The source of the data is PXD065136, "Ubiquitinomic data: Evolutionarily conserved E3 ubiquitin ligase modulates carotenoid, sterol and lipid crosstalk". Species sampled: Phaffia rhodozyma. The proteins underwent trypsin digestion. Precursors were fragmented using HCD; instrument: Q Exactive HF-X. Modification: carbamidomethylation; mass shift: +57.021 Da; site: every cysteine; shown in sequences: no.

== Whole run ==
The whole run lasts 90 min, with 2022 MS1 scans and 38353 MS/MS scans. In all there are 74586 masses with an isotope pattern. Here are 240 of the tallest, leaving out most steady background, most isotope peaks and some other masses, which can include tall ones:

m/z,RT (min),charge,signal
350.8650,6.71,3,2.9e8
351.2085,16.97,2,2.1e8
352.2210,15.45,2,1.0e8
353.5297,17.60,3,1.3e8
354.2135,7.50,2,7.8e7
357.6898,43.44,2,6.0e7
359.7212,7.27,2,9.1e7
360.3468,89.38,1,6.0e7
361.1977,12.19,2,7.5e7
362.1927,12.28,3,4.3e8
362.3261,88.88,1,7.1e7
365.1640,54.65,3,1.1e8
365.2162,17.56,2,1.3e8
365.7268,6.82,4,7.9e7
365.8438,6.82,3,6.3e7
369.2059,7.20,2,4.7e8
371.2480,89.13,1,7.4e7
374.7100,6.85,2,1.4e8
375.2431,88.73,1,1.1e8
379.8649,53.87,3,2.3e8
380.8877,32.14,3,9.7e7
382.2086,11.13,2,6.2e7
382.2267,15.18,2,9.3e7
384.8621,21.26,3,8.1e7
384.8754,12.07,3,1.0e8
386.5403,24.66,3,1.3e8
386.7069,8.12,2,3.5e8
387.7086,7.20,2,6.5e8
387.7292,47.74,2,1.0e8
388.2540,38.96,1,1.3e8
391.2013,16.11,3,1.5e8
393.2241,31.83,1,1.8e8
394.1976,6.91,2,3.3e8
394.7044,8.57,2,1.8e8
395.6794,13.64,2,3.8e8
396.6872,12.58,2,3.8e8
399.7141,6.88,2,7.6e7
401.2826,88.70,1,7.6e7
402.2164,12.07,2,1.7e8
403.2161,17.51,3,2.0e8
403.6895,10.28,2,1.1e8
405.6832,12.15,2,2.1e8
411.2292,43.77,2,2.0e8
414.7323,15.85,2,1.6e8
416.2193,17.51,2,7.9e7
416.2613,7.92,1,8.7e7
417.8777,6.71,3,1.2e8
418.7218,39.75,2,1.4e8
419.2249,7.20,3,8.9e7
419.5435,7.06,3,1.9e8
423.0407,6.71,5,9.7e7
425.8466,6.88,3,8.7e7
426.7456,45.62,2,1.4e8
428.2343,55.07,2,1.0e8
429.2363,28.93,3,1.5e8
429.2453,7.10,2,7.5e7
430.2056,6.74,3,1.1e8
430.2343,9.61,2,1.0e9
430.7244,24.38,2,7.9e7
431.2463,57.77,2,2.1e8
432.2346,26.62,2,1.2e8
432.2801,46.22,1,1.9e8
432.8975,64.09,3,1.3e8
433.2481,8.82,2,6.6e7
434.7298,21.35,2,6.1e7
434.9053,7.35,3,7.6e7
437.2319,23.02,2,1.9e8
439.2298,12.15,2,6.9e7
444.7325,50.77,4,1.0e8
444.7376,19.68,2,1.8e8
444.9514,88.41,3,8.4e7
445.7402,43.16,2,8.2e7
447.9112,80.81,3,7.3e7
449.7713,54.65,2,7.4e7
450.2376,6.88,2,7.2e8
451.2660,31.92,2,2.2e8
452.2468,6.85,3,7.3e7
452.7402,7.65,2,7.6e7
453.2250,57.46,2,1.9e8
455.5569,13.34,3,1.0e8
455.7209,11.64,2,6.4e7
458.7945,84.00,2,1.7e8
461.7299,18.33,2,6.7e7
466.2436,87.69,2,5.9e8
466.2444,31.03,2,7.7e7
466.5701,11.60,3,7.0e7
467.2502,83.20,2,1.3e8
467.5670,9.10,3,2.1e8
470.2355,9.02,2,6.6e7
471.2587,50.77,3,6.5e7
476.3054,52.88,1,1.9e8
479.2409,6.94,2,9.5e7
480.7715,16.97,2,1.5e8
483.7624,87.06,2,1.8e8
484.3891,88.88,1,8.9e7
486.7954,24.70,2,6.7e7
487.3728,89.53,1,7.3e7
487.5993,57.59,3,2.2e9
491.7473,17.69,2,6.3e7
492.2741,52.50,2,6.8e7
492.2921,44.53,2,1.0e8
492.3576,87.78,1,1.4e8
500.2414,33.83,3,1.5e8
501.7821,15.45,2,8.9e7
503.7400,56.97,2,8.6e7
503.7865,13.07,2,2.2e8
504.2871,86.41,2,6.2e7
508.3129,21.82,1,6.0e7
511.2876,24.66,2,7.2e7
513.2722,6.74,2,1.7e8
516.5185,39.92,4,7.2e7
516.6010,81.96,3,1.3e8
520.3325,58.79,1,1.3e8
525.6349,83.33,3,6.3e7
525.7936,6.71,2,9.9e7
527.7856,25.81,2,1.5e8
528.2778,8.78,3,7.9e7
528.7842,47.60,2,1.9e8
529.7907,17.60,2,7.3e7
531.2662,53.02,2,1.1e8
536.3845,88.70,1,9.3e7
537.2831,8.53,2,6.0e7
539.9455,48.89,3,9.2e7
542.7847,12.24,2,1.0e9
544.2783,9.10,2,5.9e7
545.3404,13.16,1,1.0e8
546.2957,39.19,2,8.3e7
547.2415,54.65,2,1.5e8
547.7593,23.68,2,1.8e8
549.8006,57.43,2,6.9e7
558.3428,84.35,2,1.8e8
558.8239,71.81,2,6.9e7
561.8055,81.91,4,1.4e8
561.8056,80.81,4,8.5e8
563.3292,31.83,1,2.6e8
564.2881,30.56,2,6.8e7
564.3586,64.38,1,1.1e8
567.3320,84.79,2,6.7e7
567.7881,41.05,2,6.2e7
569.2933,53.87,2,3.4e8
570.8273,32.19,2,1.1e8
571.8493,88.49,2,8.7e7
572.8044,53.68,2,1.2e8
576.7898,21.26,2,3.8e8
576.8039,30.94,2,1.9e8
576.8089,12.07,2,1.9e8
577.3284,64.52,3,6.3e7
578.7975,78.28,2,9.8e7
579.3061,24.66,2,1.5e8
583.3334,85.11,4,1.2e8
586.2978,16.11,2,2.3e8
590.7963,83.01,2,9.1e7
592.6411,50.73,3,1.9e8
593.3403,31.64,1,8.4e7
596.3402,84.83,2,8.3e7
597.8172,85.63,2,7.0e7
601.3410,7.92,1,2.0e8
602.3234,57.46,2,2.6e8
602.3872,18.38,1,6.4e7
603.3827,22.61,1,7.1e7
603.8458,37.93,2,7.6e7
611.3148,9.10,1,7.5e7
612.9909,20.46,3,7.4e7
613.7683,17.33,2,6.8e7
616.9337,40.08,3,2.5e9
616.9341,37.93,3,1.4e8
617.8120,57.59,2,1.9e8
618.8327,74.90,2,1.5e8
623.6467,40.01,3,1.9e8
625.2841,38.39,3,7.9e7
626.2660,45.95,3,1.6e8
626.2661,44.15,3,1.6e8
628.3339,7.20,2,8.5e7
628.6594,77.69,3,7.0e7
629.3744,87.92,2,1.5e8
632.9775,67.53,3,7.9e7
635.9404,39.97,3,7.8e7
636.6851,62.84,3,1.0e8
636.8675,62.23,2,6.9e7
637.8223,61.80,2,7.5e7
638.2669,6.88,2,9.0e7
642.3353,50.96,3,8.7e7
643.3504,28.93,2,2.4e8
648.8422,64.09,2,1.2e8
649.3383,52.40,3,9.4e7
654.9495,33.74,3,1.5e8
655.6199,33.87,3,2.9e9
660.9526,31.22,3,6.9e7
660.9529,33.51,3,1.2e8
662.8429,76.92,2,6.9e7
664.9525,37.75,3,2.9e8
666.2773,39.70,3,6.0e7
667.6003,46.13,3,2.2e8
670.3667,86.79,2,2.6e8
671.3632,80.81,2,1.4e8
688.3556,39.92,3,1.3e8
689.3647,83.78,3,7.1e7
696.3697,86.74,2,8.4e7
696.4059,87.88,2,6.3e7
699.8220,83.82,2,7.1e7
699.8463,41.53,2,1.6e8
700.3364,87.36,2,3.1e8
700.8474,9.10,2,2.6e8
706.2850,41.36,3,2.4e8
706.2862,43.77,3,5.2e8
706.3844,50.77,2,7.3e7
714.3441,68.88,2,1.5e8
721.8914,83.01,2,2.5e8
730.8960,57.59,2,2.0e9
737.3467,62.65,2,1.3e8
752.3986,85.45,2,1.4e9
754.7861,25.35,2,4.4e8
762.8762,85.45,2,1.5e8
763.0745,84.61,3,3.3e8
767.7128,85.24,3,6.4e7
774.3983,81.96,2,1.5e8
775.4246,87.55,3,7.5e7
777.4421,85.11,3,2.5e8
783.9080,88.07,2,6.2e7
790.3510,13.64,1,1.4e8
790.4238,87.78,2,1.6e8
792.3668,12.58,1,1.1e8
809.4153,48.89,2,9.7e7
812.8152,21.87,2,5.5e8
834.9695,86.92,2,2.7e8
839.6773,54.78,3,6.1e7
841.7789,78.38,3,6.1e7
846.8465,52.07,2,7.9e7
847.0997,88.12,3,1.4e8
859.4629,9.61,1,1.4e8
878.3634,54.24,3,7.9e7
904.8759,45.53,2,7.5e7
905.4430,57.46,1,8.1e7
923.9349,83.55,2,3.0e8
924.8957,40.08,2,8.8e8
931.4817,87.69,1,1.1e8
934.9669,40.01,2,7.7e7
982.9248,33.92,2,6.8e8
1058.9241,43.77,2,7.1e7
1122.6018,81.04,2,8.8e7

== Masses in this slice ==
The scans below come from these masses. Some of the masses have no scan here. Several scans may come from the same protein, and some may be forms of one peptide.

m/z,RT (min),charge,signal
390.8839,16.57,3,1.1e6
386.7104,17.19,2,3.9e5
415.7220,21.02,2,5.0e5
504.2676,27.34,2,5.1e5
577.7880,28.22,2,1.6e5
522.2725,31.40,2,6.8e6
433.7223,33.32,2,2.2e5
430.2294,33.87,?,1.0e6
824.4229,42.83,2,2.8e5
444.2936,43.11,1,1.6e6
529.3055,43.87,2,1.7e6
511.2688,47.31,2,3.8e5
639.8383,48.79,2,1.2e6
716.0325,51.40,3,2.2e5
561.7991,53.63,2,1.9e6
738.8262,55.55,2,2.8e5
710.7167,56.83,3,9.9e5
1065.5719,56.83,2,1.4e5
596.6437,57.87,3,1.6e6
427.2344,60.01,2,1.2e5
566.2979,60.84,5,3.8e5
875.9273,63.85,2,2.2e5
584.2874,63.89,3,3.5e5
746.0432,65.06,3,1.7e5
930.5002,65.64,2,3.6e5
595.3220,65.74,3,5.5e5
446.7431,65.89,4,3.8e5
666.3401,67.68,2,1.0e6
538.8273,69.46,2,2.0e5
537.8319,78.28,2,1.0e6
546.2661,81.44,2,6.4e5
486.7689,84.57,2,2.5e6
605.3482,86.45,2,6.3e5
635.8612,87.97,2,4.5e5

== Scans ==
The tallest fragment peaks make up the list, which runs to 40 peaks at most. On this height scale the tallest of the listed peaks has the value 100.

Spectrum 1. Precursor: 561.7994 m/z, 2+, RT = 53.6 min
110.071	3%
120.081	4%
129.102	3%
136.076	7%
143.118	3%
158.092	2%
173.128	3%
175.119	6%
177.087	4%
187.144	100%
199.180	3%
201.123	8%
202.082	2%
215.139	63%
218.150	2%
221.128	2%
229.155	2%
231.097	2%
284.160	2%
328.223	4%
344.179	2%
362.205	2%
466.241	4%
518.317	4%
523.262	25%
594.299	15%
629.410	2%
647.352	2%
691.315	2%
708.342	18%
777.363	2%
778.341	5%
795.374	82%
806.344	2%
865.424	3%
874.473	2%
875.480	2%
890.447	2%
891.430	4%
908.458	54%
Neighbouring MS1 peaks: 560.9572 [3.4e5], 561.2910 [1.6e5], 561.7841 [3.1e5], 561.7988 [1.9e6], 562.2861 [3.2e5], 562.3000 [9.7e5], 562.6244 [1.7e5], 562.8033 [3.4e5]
Plausible peptides:
- TLISNAGGSFR, near certain
Protein: Thioredoxin-like fold (A0A0F7SUH6, Phaffia rhodozyma)
Peaks accounted for: 187.144 is a2 | 795.374 is y8 | 215.139 is b2 | 908.458 is y9 | 523.262 is y5 | 708.342 is y7 | 594.299 is y6 | 201.123 is int(IS) | 175.119 is y1 | 778.341 is y8-NH3 | 120.081 is Imm-F | 891.430 is y9-NH3 | 466.241 is y4 | 328.223 is b3 | 173.128 is int(IS-CO) | 777.363 is y8-H2O | 890.447 is y9-H2O | 691.315 is y7-NH3 | 202.082 is int(SN) | 158.092 is y1-NH3

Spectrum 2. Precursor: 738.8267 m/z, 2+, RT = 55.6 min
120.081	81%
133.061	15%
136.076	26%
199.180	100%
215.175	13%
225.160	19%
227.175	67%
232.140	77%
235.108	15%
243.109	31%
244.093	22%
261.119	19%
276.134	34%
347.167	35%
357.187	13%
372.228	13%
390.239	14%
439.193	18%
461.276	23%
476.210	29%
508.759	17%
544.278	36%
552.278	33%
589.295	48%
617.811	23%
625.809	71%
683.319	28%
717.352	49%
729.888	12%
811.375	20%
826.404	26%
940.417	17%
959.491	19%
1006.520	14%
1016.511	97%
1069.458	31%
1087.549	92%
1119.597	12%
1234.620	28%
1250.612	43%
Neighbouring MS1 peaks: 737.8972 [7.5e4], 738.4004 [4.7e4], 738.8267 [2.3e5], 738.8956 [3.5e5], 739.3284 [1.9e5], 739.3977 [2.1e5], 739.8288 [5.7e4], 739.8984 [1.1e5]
Plausible peptides:
- THAELMQEEFQN, near certain
Protein: Cullin-1 (A0A0F7SSL9, Phaffia rhodozyma)
Peaks accounted for: 120.081 is Imm-F | 552.278 is b5 | 243.109 is y2-H2O | 1069.458 is b9 | 683.319 is b6 | 244.093 is y2-NH3 | 811.375 is b7 | 261.119 is y2 | 439.193 is b4 | 940.417 is b8 | 133.061 is y1

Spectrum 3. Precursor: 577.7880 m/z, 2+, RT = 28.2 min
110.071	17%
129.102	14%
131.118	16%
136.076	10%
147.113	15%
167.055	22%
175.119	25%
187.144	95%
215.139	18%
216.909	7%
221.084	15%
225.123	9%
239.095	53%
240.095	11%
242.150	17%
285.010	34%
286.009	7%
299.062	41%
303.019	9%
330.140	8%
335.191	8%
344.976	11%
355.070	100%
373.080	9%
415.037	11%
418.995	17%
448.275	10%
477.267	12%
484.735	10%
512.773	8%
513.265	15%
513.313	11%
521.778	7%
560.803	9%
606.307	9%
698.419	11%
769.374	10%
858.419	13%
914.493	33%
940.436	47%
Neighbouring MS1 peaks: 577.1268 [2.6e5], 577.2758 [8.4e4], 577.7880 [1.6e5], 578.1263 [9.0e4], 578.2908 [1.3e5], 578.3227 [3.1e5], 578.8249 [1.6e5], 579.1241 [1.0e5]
Plausible peptides:
- TLGNYEAASTK, near certain
Protein: Iron-sulfur clusters transporter ATM1, mitochondrial (A0A0F7SI41, Phaffia rhodozyma)
Peaks accounted for: 187.144 is a2 | 940.436 is y9 | 215.139 is b2 | 147.113 is y1 | 129.102 is y1-H2O | 477.267 is y5 | 136.076 is Imm-Y | 769.374 is y7 | 606.307 is y6 | 335.191 is y3

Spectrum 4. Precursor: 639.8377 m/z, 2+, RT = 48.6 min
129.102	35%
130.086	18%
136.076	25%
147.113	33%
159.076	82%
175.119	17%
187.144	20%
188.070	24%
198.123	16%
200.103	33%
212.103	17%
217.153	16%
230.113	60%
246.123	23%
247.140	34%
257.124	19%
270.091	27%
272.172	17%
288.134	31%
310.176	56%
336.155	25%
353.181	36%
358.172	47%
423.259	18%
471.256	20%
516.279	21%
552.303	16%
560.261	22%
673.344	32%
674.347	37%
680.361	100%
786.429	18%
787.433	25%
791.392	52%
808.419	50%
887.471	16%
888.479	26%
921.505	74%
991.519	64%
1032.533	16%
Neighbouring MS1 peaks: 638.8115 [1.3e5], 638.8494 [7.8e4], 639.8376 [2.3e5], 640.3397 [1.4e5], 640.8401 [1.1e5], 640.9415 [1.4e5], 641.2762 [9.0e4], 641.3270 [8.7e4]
Plausible peptides:
- TGAQLQGAELYK, near certain
Protein: Cullin-1 (A0A0F7SSL9, Phaffia rhodozyma)
Peaks accounted for: 680.361 is y6 | 159.076 is b2 | 921.505 is y8 | 230.113 is b3 | 310.176 is y2 | 791.392 is y7-NH3 | 808.419 is y7 | 358.172 is b4 | 129.102 is y1-H2O | 147.113 is y1 | 200.103 is int(AQ) | 136.076 is Imm-Y | 516.279 is y9-H2O^2 | 471.256 is b5 | 257.124 is int(GAQ) | 423.259 is y3 | 130.086 is y1-NH3 | 212.103 is b3-H2O | 552.303 is y4 | 1032.533 is y9-NH3

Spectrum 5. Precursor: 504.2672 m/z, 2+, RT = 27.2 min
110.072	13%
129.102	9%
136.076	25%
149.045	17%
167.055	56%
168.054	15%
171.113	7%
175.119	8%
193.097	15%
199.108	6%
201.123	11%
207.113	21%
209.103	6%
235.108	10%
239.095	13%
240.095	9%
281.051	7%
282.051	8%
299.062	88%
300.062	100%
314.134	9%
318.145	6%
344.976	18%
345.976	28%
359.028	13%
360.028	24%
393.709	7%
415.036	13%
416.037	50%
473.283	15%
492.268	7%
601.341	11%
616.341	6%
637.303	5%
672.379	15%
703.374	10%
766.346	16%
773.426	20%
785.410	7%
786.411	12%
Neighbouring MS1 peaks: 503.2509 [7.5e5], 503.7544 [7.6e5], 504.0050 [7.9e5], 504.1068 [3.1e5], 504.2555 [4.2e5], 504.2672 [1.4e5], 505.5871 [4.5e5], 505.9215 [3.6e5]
Plausible peptides:
- AYTAQGAGLR, near certain
Protein: 6,7-dimethyl-8-ribityllumazine synthase (A0A0F7SP06, Phaffia rhodozyma)
Peaks accounted for: 136.076 is Imm-Y | 207.113 is a2 | 773.426 is y8 | 473.283 is y5 | 672.379 is y7 | 601.341 is y6 | 235.108 is b2 | 175.119 is y1 | 318.145 is b3-H2O

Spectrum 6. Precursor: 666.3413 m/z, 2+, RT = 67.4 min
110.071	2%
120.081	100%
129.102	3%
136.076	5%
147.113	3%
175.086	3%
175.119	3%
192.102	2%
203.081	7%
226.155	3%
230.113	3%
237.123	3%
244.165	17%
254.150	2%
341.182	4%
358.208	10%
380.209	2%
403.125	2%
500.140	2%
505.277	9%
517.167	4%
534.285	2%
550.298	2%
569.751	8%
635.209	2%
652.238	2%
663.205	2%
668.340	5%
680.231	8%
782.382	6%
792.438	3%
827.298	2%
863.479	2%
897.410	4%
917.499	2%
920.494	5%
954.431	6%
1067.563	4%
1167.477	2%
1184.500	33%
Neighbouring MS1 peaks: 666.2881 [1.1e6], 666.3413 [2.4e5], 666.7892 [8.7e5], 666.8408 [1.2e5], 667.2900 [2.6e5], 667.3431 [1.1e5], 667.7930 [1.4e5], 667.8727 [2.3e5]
Plausible peptides:
- YTFGAK(+114.04)FIDR, near certain
Protein: Cullin-1 (A0A0F7SSL9, Phaffia rhodozyma)
Peaks accounted for: 120.081 is Imm-F | 782.382 is b6 | 136.076 is Imm-Y | 920.494 is y7 | 1067.563 is y8 | 175.119 is y1 | 237.123 is a2 | 792.438 is y5 | 534.285 is y8^2 | 550.298 is y4 | 863.479 is y6

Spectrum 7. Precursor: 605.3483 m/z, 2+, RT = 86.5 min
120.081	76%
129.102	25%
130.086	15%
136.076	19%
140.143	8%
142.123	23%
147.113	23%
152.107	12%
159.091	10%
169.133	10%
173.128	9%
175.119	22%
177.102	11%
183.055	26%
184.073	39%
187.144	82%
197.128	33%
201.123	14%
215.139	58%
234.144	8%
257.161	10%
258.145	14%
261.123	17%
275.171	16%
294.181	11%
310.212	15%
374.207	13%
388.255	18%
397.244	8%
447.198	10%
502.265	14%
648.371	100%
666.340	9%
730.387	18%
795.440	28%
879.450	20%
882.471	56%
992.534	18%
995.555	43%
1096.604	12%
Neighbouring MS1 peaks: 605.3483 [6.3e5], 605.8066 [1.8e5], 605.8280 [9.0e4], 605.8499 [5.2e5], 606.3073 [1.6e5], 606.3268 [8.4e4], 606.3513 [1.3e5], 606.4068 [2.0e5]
Plausible peptides:
- LTLSFPYLQK, near certain
Protein: Aromatic amino acid aminotransferase and related proteins (A0A0F7SUL7, Phaffia rhodozyma)
Peaks accounted for: 648.371 is y5 | 187.144 is a2 | 120.081 is Imm-F | 215.139 is b2 | 882.471 is y7 | 995.555 is y8 | 197.128 is b2-H2O | 795.440 is y6 | 129.102 is y1-H2O | 147.113 is y1 | 136.076 is Imm-Y | 388.255 is y3 | 261.123 is int(PY) | 275.171 is y2 | 130.086 is y1-NH3 | 310.212 is b3-H2O | 502.265 is int(PYLQ) | 201.123 is int(LS) | 258.145 is y2-NH3 | 374.207 is int(PYL) | 1096.604 is y9 | 257.161 is y2-H2O | 173.128 is int(LS-CO) | 397.244 is b4-H2O

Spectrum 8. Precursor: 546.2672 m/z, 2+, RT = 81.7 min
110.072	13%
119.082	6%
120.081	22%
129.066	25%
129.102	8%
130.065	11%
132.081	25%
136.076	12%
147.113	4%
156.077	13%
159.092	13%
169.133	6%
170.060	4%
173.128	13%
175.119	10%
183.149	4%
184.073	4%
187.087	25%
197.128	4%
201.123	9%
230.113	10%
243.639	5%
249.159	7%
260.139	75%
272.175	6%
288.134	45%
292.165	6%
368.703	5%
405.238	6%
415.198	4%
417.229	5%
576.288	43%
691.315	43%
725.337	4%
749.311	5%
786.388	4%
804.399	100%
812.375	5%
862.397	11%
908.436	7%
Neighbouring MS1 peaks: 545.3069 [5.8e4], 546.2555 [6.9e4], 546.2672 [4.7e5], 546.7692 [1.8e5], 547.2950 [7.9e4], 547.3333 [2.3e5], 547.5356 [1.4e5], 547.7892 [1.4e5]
Plausible peptides:
- TWLDTNWR, near certain
Protein: Ras1 guanine nucleotide exchange factor (A0A0F7SU46, Phaffia rhodozyma)
Peaks accounted for: 804.399 is y6 | 260.139 is a2 | 288.134 is b2 | 691.315 is y5 | 576.288 is y4 | 159.092 is Imm-W | 175.119 is y1 | 415.198 is int(WLD) | 786.388 is y6-H2O

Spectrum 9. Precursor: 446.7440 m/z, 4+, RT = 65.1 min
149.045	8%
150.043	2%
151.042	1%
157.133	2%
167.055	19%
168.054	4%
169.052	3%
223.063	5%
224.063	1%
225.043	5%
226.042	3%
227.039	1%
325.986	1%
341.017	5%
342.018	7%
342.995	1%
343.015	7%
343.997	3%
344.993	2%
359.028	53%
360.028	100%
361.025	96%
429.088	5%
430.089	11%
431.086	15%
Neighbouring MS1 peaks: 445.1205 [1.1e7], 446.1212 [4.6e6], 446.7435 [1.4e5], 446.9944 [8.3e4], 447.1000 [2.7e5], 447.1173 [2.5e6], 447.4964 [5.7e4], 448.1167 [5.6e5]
Plausible peptides:
- ALQIHYPDIHGPTPPK, toss-up
Protein: Aromatic amino acid aminotransferase and related proteins (A0A0F7SUL7, Phaffia rhodozyma), if the peptide is right
Peaks accounted for: 157.133 is a2

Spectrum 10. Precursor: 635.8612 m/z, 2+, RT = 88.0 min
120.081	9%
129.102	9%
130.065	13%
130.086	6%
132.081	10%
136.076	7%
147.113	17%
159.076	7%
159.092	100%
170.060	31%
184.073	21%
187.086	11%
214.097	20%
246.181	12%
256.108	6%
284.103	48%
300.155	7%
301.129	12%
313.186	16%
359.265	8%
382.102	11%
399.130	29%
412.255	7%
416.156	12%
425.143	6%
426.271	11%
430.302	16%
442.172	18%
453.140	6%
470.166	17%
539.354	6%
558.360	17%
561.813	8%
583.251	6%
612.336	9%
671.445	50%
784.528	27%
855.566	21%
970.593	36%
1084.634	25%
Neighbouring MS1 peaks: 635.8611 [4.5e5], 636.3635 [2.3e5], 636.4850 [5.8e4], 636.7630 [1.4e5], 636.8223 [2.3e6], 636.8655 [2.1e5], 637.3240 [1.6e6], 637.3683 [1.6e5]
Plausible peptides:
- WNDAIIQALVK, near certain
Protein: 6,7-dimethyl-8-ribityllumazine synthase (A0A0F7SP06, Phaffia rhodozyma)
Peaks accounted for: 159.092 is Imm-W | 671.445 is y6 | 284.103 is b2-NH3 | 970.593 is y9 | 399.130 is b3-NH3 | 784.528 is y7 | 1084.634 is y10 | 855.566 is y8 | 558.360 is y5 | 147.113 is y1 | 470.166 is b4-NH3 | 430.302 is y4 | 313.186 is int(IQA) | 416.156 is b3 | 301.129 is b2 | 246.181 is y2 | 426.271 is int(AIIQ) | 129.102 is y1-H2O | 359.265 is y3 | 300.155 is int(DAI) | 412.255 is int(QALV) | 130.086 is y1-NH3 | 583.251 is b5-NH3

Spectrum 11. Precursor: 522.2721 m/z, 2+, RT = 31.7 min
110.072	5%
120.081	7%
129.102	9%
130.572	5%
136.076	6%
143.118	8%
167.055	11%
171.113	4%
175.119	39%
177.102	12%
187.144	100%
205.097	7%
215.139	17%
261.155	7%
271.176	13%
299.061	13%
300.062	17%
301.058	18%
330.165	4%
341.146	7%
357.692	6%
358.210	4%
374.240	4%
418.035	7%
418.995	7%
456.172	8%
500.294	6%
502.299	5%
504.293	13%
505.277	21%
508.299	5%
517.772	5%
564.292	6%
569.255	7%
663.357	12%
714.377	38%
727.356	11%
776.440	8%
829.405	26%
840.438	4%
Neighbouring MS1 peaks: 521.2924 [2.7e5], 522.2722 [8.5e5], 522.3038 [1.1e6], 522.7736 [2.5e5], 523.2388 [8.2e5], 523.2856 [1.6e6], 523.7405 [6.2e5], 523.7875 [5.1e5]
Plausible peptides:
- TIDPDQINK, near certain
Protein: Aromatic amino acid aminotransferase and related proteins (A0A0F7SUL7, Phaffia rhodozyma)
Peaks accounted for: 187.144 is a2 | 714.377 is y6 | 829.405 is y7 | 215.139 is b2 | 129.102 is y1-H2O | 456.172 is int(DPDQ) | 261.155 is y2 | 341.146 is int(PDQ) | 357.692 is y6^2 | 502.299 is y4 | 374.240 is y3 | 330.165 is b3

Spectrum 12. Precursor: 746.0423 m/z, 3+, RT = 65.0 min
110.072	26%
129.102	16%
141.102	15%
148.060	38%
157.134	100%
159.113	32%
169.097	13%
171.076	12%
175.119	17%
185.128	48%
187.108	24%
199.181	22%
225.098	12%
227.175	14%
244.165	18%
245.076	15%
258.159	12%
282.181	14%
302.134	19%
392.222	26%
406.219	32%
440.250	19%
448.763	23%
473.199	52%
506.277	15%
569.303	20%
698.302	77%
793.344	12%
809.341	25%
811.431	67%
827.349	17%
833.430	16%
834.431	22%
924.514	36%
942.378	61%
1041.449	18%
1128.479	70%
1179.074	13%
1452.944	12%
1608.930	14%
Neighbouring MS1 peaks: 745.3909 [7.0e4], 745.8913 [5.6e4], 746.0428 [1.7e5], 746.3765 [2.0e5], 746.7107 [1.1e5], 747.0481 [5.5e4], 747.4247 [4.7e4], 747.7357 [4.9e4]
Plausible peptides:
- ALPASK(+114.04)AELISVDEPQHSTE, near certain
Protein: Aromatic amino acid aminotransferase and related proteins (A0A0F7SUL7, Phaffia rhodozyma)
Peaks accounted for: 157.134 is a2 | 1128.479 is y10 | 942.378 is y8 | 473.199 is y4 | 185.128 is b2 | 148.060 is y1 | 159.113 is int(SV-CO) | 110.072 is Imm-H | 809.341 is y7-H2O | 187.108 is int(SV) | 199.181 is int(LI-CO) | 569.303 is int(PASK(+114.04)A) | 440.250 is b5 | 302.134 is int(SVD) | 1041.449 is y9 | 827.349 is y7 | 141.102 is int(PA-CO) | 245.076 is int(DE) | 227.175 is int(LI) | 282.181 is b3 | 169.097 is int(PA) | 225.098 is int(HS)

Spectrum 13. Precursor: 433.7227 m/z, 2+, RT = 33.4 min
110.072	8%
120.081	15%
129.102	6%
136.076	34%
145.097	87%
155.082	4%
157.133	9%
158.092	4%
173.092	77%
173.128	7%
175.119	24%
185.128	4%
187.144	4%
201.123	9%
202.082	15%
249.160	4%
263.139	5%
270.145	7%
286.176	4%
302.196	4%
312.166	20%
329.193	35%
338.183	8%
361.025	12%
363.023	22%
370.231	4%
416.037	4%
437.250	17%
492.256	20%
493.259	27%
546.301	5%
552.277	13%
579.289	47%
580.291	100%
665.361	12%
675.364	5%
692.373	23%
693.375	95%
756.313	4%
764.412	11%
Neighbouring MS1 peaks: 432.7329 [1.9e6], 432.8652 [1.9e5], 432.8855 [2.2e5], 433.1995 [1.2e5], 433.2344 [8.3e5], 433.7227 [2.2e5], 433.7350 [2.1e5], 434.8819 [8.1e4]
Plausible peptides:
- SNLDVYR, very likely
Protein: Cullin-1 (A0A0F7SSL9, Phaffia rhodozyma)
Peaks accounted for: 136.076 is Imm-Y | 175.119 is y1 | 437.250 is y3 | 202.082 is b2 | 552.277 is y4 | 665.361 is y5 | 338.183 is y2 | 158.092 is y1-NH3
Apparently also in the isolation window: TALSYPGR (2+), giving 173.092 is b2 | 286.176 is b3 | 329.193 is y3 | 492.256 is y4 | 579.289 is y5 | 692.373 is y6

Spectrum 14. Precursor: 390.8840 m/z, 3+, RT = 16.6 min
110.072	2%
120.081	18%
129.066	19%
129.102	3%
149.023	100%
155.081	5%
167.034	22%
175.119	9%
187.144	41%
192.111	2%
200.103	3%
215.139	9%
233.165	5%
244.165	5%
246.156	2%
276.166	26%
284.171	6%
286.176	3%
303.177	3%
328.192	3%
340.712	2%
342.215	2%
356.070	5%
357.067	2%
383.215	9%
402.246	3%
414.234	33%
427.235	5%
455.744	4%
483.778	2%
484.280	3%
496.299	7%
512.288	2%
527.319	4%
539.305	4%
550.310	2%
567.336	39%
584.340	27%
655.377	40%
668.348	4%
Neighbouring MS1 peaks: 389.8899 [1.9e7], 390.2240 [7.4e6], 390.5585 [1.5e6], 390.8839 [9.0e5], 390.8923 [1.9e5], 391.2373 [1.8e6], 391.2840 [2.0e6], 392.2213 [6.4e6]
Plausible peptides:
- FLK(+114.04)EHVQR, very likely
Protein: Aromatic amino acid aminotransferase and related proteins (A0A0F7SUL7, Phaffia rhodozyma)
Peaks accounted for: 120.081 is Imm-F | 175.119 is y1 | 233.165 is a2 | 668.348 is y5 | 455.744 is y6^2 | 539.305 is y4 | 402.246 is y3 | 303.177 is y2 | 512.288 is y7^2 | 110.072 is Imm-H

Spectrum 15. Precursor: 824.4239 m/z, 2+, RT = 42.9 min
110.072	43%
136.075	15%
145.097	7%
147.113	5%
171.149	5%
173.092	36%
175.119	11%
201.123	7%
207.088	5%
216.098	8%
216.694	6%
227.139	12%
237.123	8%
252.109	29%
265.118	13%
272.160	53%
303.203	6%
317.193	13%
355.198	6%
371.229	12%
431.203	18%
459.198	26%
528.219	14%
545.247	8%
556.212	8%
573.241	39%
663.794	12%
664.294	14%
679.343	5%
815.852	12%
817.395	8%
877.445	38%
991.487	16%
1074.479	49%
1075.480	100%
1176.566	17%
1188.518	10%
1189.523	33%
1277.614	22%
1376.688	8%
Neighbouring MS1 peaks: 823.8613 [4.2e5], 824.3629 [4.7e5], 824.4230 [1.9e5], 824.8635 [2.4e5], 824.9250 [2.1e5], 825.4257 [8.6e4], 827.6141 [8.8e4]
Plausible peptides:
- TAVVTGQNPTGSTMGVK, near certain
Protein: Aromatic amino acid aminotransferase and related proteins (A0A0F7SUL7, Phaffia rhodozyma)
Peaks accounted for: 272.160 is b3 | 877.445 is y9 | 173.092 is b2 | 1277.614 is y13 | 1176.566 is y12 | 991.487 is y10 | 371.229 is b4 | 1376.688 is y14 | 145.097 is a2 | 303.203 is y3 | 147.113 is y1 | 679.343 is y7

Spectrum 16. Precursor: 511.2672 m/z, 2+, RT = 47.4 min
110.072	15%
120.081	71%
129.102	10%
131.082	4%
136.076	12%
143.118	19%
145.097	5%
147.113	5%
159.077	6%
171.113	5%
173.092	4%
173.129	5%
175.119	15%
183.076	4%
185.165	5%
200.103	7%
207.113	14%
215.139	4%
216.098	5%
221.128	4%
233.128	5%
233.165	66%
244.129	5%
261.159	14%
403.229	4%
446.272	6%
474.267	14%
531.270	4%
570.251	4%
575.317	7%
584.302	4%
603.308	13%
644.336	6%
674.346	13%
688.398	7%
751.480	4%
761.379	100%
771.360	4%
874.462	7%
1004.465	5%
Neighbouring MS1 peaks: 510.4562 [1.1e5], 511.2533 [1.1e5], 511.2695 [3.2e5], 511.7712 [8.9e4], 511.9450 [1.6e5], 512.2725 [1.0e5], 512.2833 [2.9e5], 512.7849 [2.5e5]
Plausible peptides:
- FLSAEAVER, near certain
Protein: Aromatic amino acid aminotransferase and related proteins (A0A0F7SUL7, Phaffia rhodozyma)
Peaks accounted for: 761.379 is y7 | 120.081 is Imm-F | 233.165 is a2 | 143.118 is int(AV-CO) | 175.119 is y1 | 474.267 is y4 | 261.159 is b2 | 674.346 is y6 | 603.308 is y5 | 874.462 is y8 | 159.077 is int(SA) | 171.113 is int(AV) | 131.082 is int(SA-CO) | 403.229 is y3

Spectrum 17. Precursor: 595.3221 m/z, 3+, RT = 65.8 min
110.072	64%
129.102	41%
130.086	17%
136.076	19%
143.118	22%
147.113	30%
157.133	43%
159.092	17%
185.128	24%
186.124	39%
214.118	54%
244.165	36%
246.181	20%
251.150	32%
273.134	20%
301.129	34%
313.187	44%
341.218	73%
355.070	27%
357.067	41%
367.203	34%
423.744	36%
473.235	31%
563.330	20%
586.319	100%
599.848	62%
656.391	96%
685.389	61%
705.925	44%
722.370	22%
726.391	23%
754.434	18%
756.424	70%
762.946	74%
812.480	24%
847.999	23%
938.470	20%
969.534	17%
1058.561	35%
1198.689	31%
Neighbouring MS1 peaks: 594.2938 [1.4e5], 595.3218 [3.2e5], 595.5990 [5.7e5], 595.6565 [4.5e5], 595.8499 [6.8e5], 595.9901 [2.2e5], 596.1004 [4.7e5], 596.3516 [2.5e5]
Plausible peptides:
- ALQIHYPDIHGPTPPK, near certain
Protein: Aromatic amino acid aminotransferase and related proteins (A0A0F7SUL7, Phaffia rhodozyma)
Peaks accounted for: 341.218 is y3 | 110.072 is Imm-H | 313.187 is b3 | 157.133 is a2 | 129.102 is y1-H2O | 423.744 is y8^2 | 244.165 is y2 | 1058.561 is y10 | 367.203 is y7^2 | 147.113 is y1 | 185.128 is b2 | 726.391 is b6 | 722.370 is b13^2 | 563.330 is b5 | 938.470 is b8 | 136.076 is Imm-Y | 130.086 is y1-NH3

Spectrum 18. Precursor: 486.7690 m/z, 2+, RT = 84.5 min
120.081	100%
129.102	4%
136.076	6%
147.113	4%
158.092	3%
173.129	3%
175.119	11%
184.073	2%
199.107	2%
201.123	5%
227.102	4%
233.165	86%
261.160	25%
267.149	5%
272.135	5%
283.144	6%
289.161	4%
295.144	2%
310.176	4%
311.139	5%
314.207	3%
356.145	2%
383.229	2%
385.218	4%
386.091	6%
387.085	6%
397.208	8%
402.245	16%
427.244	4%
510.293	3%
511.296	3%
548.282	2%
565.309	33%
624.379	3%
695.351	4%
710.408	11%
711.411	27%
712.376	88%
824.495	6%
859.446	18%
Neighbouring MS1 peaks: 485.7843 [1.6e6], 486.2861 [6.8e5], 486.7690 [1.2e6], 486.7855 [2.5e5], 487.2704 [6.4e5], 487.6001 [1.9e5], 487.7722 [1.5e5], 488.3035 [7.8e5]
Plausible peptides:
- LFFYLNR, near certain
Protein: Cullin-1 (A0A0F7SSL9, Phaffia rhodozyma)
Peaks accounted for: 120.081 is Imm-F | 712.376 is y5 | 233.165 is a2 | 565.309 is y4 | 261.160 is b2 | 859.446 is y6 | 402.245 is y3 | 175.119 is y1 | 283.144 is int(FY-CO) | 136.076 is Imm-Y | 272.135 is y2-NH3 | 267.149 is int(FF-CO) | 311.139 is int(FY) | 385.218 is y3-NH3 | 695.351 is y5-NH3 | 289.161 is y2 | 158.092 is y1-NH3 | 295.144 is int(FF) | 548.282 is y4-NH3

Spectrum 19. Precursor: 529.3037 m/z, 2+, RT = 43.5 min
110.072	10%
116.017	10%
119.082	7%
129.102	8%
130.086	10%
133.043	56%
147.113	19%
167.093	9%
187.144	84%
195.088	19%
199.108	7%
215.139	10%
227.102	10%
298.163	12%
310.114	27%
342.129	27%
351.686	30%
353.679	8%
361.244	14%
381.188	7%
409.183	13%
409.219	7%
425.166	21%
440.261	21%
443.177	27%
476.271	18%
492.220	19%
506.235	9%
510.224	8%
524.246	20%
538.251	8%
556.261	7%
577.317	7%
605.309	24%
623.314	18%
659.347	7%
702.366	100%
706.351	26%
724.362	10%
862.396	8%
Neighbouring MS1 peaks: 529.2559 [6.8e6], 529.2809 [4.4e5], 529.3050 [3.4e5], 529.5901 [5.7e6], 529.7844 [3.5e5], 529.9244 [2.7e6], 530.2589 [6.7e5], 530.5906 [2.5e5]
Plausible peptides:
- VPRQTESLK, likely
Peaks accounted for: 147.113 is y1 | 476.271 is y4 | 130.086 is y1-NH3 | 129.102 is y1-H2O | 577.317 is y5
Apparently also in the isolation window: TIGHDVTCPEDTIK (3+), giving 215.139 is b2 | 361.244 is y3 | 409.219 is b4 | 524.246 is b5 | 623.314 is b6 | 702.366 is y6 | 724.362 is b7 | 862.396 is y7

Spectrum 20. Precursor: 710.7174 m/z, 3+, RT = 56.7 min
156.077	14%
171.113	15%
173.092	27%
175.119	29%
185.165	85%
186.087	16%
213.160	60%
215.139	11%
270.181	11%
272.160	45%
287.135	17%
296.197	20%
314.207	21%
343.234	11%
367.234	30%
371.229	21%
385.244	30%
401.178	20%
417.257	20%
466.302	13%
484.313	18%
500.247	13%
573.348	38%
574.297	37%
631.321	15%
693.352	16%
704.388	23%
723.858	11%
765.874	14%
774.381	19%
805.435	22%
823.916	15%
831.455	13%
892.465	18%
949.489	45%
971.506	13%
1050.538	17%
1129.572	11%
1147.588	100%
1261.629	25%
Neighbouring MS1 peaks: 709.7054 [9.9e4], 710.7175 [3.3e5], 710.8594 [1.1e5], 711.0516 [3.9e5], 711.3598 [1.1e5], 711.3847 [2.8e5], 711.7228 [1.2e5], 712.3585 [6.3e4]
Plausible peptides:
- VLTAVVTGQNPTGSTMGVK(+114.04)R, near certain
Protein: Aromatic amino acid aminotransferase and related proteins (A0A0F7SUL7, Phaffia rhodozyma)
Peaks accounted for: 1147.588 is y10 | 185.165 is a2 | 213.160 is b2 | 949.489 is y8 | 272.160 is int(TAV) | 573.348 is y4 | 574.297 is y10^2 | 385.244 is b4 | 367.234 is b4-H2O | 175.119 is y1 | 173.092 is int(TA) | 1261.629 is y11 | 704.388 is y5 | 805.435 is y6 | 371.229 is int(TAVV) | 314.207 is b3 | 296.197 is b3-H2O | 401.178 is int(TGQN) | 417.257 is y2 | 774.381 is y14^2 | 892.465 is y7 | 484.313 is b5 | 1050.538 is y9 | 287.135 is int(TGQ) | 186.087 is int(GQ) | 823.916 is y15^2 | 171.113 is int(AV) | 631.321 is y11^2 | 765.874 is y14-NH3^2 | 466.302 is b5-H2O | 1129.572 is y10-H2O | 270.181 is int(AVV) | 215.139 is int(LT) | 723.858 is y13^2

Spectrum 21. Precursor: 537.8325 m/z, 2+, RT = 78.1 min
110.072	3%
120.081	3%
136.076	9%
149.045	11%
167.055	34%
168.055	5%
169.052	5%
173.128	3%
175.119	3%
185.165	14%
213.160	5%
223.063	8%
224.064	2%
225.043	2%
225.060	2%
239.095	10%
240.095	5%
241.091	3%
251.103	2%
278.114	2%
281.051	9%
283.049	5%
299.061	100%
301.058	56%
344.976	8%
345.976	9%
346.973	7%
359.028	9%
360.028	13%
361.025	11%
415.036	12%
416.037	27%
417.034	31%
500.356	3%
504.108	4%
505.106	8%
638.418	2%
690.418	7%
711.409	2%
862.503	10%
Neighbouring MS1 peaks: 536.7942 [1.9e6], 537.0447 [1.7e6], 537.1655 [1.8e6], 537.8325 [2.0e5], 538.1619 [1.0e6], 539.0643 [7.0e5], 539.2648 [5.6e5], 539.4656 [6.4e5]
Plausible peptides:
- IVTAPSVLFK, toss-up
Protein: Aromatic amino acid aminotransferase and related proteins (A0A0F7SUL7, Phaffia rhodozyma), if the peptide is right
Peaks accounted for: 185.165 is a2 | 862.503 is y8 | 690.418 is y6 | 213.160 is b2 | 120.081 is Imm-F

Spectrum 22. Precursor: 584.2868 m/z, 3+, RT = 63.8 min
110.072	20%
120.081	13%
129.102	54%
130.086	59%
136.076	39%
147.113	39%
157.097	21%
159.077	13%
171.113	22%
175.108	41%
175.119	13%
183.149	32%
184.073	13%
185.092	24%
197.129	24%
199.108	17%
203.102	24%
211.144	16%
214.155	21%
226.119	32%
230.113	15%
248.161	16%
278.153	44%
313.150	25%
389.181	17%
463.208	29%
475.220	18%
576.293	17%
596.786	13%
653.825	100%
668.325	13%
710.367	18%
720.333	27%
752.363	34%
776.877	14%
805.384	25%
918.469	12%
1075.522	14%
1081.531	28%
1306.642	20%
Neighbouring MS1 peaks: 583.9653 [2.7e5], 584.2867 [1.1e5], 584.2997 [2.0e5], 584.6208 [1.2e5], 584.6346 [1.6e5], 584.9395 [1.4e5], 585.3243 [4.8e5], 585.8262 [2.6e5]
Plausible peptides:
- TPLSAAGHTYPVYDMK, very likely
Protein: Cytoplasmic dynein intermediate chain (A0A0F7SVT7, Phaffia rhodozyma)
Peaks accounted for: 130.086 is y1-NH3 | 129.102 is y1-H2O | 278.153 is y2 | 136.076 is Imm-Y | 147.113 is y1 | 752.363 is y6 | 720.333 is y13^2 | 171.113 is a2 | 110.072 is Imm-H | 475.220 is int(PVYD) | 199.108 is b2 | 230.113 is int(SAA) | 776.877 is y14^2
Apparently also in the isolation window: TTQLPQYLHEAGYTK (3+), giving 203.102 is b2 | 248.161 is y2 | 668.325 is y6 | 805.384 is y7 | 918.469 is y8 | 1081.531 is y9 | 1306.642 is y11

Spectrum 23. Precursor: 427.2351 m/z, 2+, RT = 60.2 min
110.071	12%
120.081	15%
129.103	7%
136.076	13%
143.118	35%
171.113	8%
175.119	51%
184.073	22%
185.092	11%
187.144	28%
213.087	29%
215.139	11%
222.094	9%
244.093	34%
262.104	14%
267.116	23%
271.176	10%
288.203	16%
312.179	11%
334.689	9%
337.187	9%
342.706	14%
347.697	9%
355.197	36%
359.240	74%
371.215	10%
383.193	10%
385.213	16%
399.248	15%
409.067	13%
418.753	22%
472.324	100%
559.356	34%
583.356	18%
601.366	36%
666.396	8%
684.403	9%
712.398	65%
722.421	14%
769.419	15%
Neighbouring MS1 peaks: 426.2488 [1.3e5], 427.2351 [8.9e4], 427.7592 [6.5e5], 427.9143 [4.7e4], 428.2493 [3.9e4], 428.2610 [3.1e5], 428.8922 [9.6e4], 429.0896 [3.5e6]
Plausible peptides:
- MYSLLAR, very likely
- MYSLALR, long shot
Two adjacent residues could be the other way round.
Protein: Cullin-1 (A0A0F7SSL9, Phaffia rhodozyma)
Fragments explained for the first candidate: 472.324 is y4 | 359.240 is y3 | 175.119 is y1 | 559.356 is y5 | 267.116 is a2 | 722.421 is y6 | 136.076 is Imm-Y | 271.176 is y5-H2O^2

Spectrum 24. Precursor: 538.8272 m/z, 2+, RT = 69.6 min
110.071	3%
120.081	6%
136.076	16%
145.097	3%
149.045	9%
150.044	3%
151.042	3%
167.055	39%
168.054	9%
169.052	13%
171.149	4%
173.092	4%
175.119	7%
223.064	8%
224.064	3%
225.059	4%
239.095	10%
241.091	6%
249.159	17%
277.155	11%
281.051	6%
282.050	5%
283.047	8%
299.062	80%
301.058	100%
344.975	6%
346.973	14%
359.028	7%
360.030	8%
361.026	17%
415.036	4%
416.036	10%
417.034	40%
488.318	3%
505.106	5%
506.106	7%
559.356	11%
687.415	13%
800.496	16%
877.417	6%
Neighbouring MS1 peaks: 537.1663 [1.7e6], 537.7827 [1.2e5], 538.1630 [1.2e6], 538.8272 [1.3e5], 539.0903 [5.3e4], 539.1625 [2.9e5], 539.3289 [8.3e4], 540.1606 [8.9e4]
Plausible peptides:
- YLIQATIVR, near certain
Protein: Cullin-1 (A0A0F7SSL9, Phaffia rhodozyma)
Peaks accounted for: 249.159 is a2 | 136.076 is Imm-Y | 800.496 is y7 | 687.415 is y6 | 277.155 is b2 | 559.356 is y5 | 175.119 is y1 | 488.318 is y4

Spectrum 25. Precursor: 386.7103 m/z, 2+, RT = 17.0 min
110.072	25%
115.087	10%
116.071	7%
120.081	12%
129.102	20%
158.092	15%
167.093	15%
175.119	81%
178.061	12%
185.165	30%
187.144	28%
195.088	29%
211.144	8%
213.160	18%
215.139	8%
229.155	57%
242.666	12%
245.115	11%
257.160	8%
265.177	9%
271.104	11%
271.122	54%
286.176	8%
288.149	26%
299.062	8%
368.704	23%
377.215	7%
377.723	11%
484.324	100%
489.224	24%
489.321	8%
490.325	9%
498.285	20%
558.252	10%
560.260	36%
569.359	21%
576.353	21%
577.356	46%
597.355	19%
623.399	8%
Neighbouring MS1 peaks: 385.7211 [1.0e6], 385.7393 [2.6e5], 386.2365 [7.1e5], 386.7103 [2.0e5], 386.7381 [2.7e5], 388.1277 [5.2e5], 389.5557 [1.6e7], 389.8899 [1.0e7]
Plausible peptides:
- IVAPGCR, very likely
Protein: Aromatic amino acid aminotransferase and related proteins (A0A0F7SUL7, Phaffia rhodozyma)
Peaks accounted for: 175.119 is y1 | 560.260 is y5 | 185.165 is a2 | 489.224 is y4 | 213.160 is b2 | 158.092 is y1-NH3 | 245.115 is y4^2

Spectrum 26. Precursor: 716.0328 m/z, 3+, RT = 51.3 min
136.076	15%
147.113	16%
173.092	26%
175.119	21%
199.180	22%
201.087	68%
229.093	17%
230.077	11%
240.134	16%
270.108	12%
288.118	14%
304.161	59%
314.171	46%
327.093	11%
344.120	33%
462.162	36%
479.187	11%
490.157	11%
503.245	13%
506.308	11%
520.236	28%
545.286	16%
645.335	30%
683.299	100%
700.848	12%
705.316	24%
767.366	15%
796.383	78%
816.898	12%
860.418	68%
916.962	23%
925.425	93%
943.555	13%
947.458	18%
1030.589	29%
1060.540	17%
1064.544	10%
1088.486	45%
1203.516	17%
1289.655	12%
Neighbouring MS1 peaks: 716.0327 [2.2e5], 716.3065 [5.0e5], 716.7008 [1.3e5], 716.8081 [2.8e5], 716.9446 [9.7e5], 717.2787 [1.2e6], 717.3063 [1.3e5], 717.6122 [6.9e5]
Plausible peptides:
- AELISVDEPQHSTELHAAAK, very likely
Protein: Aromatic amino acid aminotransferase and related proteins (A0A0F7SUL7, Phaffia rhodozyma)
Peaks accounted for: 860.418 is y16^2 | 201.087 is b2 | 314.171 is b3 | 645.335 is y12^2 | 173.092 is a2 | 916.962 is y17^2 | 147.113 is y1 | 767.366 is y14^2 | 700.848 is y13-H2O^2 | 1289.655 is y12 | 816.898 is y15^2 | 1064.544 is y10
Apparently also in the isolation window: GGNDYEIYTDER (2+), giving 175.119 is y1 | 229.093 is b3 | 304.161 is y2 | 344.120 is b4 | 520.236 is y4 | 683.299 is y5 | 796.383 is y6 | 925.425 is y7 | 1088.486 is y8 | 1203.516 is y9

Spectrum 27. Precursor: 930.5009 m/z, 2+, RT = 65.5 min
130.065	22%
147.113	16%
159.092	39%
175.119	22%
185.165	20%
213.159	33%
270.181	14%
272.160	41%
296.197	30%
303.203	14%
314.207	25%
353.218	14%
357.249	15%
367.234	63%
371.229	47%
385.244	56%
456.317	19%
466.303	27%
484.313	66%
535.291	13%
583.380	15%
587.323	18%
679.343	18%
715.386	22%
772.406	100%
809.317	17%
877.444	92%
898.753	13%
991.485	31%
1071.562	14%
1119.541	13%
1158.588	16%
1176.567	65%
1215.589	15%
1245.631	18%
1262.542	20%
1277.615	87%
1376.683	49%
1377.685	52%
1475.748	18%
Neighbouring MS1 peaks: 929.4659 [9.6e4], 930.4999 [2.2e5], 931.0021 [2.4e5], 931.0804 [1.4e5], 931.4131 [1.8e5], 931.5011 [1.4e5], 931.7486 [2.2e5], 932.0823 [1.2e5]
Relative to scan 15, the neutral mass is about 212.15 Da heavier. Shared peaks include that scan's y1, y3, y7, y9, y10, y12, y13 and y14. Moved by the same mass: scan 15's b2 to 385.244 (b4 here), b3 to 484.313 (b5 here), b4 to 583.380 (b6 here).
Plausible peptides:
- VLTAVVTGQNPTGSTMGVK, near certain
Protein: Aromatic amino acid aminotransferase and related proteins (A0A0F7SUL7, Phaffia rhodozyma)
Peaks accounted for: 877.444 is y9 | 1277.615 is y13 | 484.313 is b5 | 1176.567 is y12 | 367.234 is b4-H2O | 385.244 is b4 | 1377.685 is y14 13C | 1376.683 is y14 | 371.229 is int(TAVV) | 272.160 is int(TAV) | 213.159 is b2 | 991.485 is y10 | 296.197 is b3-H2O | 466.303 is b5-H2O | 314.207 is b3 | 185.165 is a2 | 456.317 is a5 | 1475.748 is y15 | 679.343 is y7 | 147.113 is y1 | 583.380 is b6 | 357.249 is a4 | 270.181 is int(AVV) | 303.203 is y3 | 1119.541 is y11 | 535.291 is y5

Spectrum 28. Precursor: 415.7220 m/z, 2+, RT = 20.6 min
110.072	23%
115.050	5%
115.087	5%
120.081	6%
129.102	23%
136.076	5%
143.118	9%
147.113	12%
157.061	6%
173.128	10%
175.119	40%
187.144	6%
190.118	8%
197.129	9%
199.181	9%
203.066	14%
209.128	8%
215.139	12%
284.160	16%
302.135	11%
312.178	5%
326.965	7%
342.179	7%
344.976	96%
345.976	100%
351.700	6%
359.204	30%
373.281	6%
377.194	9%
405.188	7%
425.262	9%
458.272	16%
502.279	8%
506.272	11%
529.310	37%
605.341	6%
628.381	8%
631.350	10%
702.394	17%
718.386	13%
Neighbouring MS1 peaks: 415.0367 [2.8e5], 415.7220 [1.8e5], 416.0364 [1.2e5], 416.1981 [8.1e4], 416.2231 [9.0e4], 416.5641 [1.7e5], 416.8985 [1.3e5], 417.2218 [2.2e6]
Plausible peptides:
- SDVAVPSR, near certain
Protein: Aromatic amino acid aminotransferase and related proteins (A0A0F7SUL7, Phaffia rhodozyma)
Peaks accounted for: 175.119 is y1 | 529.310 is y5 | 359.204 is y3 | 458.272 is y4 | 284.160 is int(VPS) | 203.066 is b2 | 302.135 is b3 | 628.381 is y6 | 342.179 is y3-NH3

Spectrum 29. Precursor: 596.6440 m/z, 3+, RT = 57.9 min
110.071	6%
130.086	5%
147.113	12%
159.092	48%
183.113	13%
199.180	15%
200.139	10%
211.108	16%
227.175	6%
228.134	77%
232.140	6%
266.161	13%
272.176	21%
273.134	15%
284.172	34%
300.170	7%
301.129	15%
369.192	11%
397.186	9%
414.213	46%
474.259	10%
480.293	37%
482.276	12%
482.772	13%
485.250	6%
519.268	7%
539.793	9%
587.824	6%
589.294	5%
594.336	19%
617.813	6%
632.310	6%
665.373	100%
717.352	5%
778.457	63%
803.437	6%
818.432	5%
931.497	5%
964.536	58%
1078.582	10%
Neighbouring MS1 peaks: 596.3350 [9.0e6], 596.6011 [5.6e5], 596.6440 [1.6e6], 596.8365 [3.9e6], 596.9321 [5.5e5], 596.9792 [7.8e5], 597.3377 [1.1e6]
Plausible peptides:
- LHAFYPQGATSQIAQR, toss-up
Protein: von willebrand type a domain containing protein (A0A0F7SVX7, Phaffia rhodozyma), if the peptide is right
Peaks accounted for: 632.310 is b5 | 110.071 is Imm-H | 803.437 is y7 | 931.497 is y9
Apparently also in the isolation window: INWIANPVHK (2+), giving 147.113 is y1 | 228.134 is b2 | 284.172 is y2 | 414.213 is b3 | 480.293 is y4 | 594.336 is y5 | 665.373 is y6 | 778.457 is y7 | 964.536 is y8 | 1078.582 is y9

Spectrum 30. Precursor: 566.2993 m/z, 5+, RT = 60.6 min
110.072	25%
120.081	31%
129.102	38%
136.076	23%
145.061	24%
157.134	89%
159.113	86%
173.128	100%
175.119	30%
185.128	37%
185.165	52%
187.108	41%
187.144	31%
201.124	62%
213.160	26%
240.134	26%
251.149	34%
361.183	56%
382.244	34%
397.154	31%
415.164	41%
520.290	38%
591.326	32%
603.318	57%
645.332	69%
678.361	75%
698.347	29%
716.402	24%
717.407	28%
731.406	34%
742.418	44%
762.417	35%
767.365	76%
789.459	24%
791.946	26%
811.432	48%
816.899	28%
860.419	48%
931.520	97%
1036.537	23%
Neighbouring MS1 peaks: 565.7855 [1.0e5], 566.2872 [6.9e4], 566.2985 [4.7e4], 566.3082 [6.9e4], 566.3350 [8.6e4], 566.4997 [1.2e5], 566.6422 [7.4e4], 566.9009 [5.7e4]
Compared with scan 26, this peptide measures about 681.38 Da heavier. Shared peaks include scan 26's y12^2, y14^2, y15^2 and y16^2.
Plausible peptides:
- ALPASK(+114.04)AELISVDEPQHSTELHAAAK, toss-up
Protein: Aromatic amino acid aminotransferase and related proteins (A0A0F7SUL7, Phaffia rhodozyma), if the peptide is right
Peaks accounted for: 157.134 is a2 | 767.365 is y14^2 | 645.332 is y12^2 | 201.124 is y2-NH3 | 860.419 is y16^2 | 129.102 is y1-H2O | 185.128 is b2 | 698.347 is int(PASK(+114.04)AE) | 816.899 is y15^2 | 110.072 is Imm-H

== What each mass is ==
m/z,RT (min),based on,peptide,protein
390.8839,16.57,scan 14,FLK(+114.04)EHVQR,Aromatic amino acid aminotransferase and related proteins (A0A0F7SUL7)
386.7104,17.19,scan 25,IVAPGCR,Aromatic amino acid aminotransferase and related proteins (A0A0F7SUL7)
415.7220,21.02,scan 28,SDVAVPSR,Aromatic amino acid aminotransferase and related proteins (A0A0F7SUL7)
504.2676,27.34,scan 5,AYTAQGAGLR,"6,7-dimethyl-8-ribityllumazine synthase (A0A0F7SP06)"
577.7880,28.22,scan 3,TLGNYEAASTK,"Iron-sulfur clusters transporter ATM1, mitochondrial (A0A0F7SI41)"
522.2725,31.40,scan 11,TIDPDQINK,Aromatic amino acid aminotransferase and related proteins (A0A0F7SUL7)
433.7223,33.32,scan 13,SNLDVYR,Cullin-1 (A0A0F7SSL9)
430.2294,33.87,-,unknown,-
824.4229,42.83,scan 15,TAVVTGQNPTGSTMGVK,Aromatic amino acid aminotransferase and related proteins (A0A0F7SUL7)
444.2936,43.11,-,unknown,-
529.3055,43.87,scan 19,VPRQTESLK (uncertain),-
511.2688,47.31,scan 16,FLSAEAVER,Aromatic amino acid aminotransferase and related proteins (A0A0F7SUL7)
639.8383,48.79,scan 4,TGAQLQGAELYK,Cullin-1 (A0A0F7SSL9)
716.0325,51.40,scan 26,AELISVDEPQHSTELHAAAK,Aromatic amino acid aminotransferase and related proteins (A0A0F7SUL7)
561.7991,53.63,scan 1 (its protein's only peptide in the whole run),TLISNAGGSFR,Thioredoxin-like fold (A0A0F7SUH6) (rests on one peptide)
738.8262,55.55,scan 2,THAELMQEEFQN,Cullin-1 (A0A0F7SSL9)
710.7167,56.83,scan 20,VLTAVVTGQNPTGSTMGVK(+114.04)R,Aromatic amino acid aminotransferase and related proteins (A0A0F7SUL7)
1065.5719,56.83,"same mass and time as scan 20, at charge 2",VLTAVVTGQNPTGSTMGVK(+114.04)R,Aromatic amino acid aminotransferase and related proteins (A0A0F7SUL7)
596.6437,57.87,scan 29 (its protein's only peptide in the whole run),LHAFYPQGATSQIAQR (uncertain),"von willebrand type a domain containing protein (A0A0F7SVX7), if the peptide is right (rests on one peptide)"
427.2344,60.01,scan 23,MYSLLAR,Cullin-1 (A0A0F7SSL9)
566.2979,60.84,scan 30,ALPASK(+114.04)AELISVDEPQHSTELHAAAK (uncertain),"Aromatic amino acid aminotransferase and related proteins (A0A0F7SUL7), if the peptide is right"
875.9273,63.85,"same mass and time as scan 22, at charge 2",TPLSAAGHTYPVYDMK,Cytoplasmic dynein intermediate chain (A0A0F7SVT7)
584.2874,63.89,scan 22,TPLSAAGHTYPVYDMK,Cytoplasmic dynein intermediate chain (A0A0F7SVT7)
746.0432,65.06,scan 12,ALPASK(+114.04)AELISVDEPQHSTE,Aromatic amino acid aminotransferase and related proteins (A0A0F7SUL7)
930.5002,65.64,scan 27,VLTAVVTGQNPTGSTMGVK,Aromatic amino acid aminotransferase and related proteins (A0A0F7SUL7)
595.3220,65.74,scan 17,ALQIHYPDIHGPTPPK,Aromatic amino acid aminotransferase and related proteins (A0A0F7SUL7)
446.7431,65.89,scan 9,ALQIHYPDIHGPTPPK (uncertain),"Aromatic amino acid aminotransferase and related proteins (A0A0F7SUL7), if the peptide is right"
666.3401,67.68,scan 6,YTFGAK(+114.04)FIDR,Cullin-1 (A0A0F7SSL9)
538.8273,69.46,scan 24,YLIQATIVR,Cullin-1 (A0A0F7SSL9)
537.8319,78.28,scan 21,IVTAPSVLFK (uncertain),"Aromatic amino acid aminotransferase and related proteins (A0A0F7SUL7), if the peptide is right"
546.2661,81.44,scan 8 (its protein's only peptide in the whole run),TWLDTNWR,Ras1 guanine nucleotide exchange factor (A0A0F7SU46) (rests on one peptide)
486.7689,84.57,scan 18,LFFYLNR,Cullin-1 (A0A0F7SSL9)
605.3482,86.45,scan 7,LTLSFPYLQK,Aromatic amino acid aminotransferase and related proteins (A0A0F7SUL7)
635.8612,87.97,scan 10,WNDAIIQALVK,"6,7-dimethyl-8-ribityllumazine synthase (A0A0F7SP06)"

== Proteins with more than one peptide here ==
- Scans 2, 4, 6, 13, 18, 23 and 24: 7 peptides of Cullin-1 (A0A0F7SSL9, Phaffia rhodozyma). These scans cover residues 69-80, 116-132, 214-220, 289-300, 313-319 and 723-731 of its 790 residues.
- Scans 5 and 10: 2 peptides of 6,7-dimethyl-8-ribityllumazine synthase (A0A0F7SP06, Phaffia rhodozyma). These scans cover residues 11-20 and 28-38 of its 214 residues.
- Scans 7, 11, 12, 14, 15, 16, 17, 20, 25, 26, 27 and 28: 12 peptides of Aromatic amino acid aminotransferase and related proteins (A0A0F7SUL7, Phaffia rhodozyma). These scans cover residues 2-36, 43-51, 87-96, 151-158, 247-266, 289-304, 327-333 and 464-471 of its 508 residues. Scans 9, 21 and 30 may belong here too.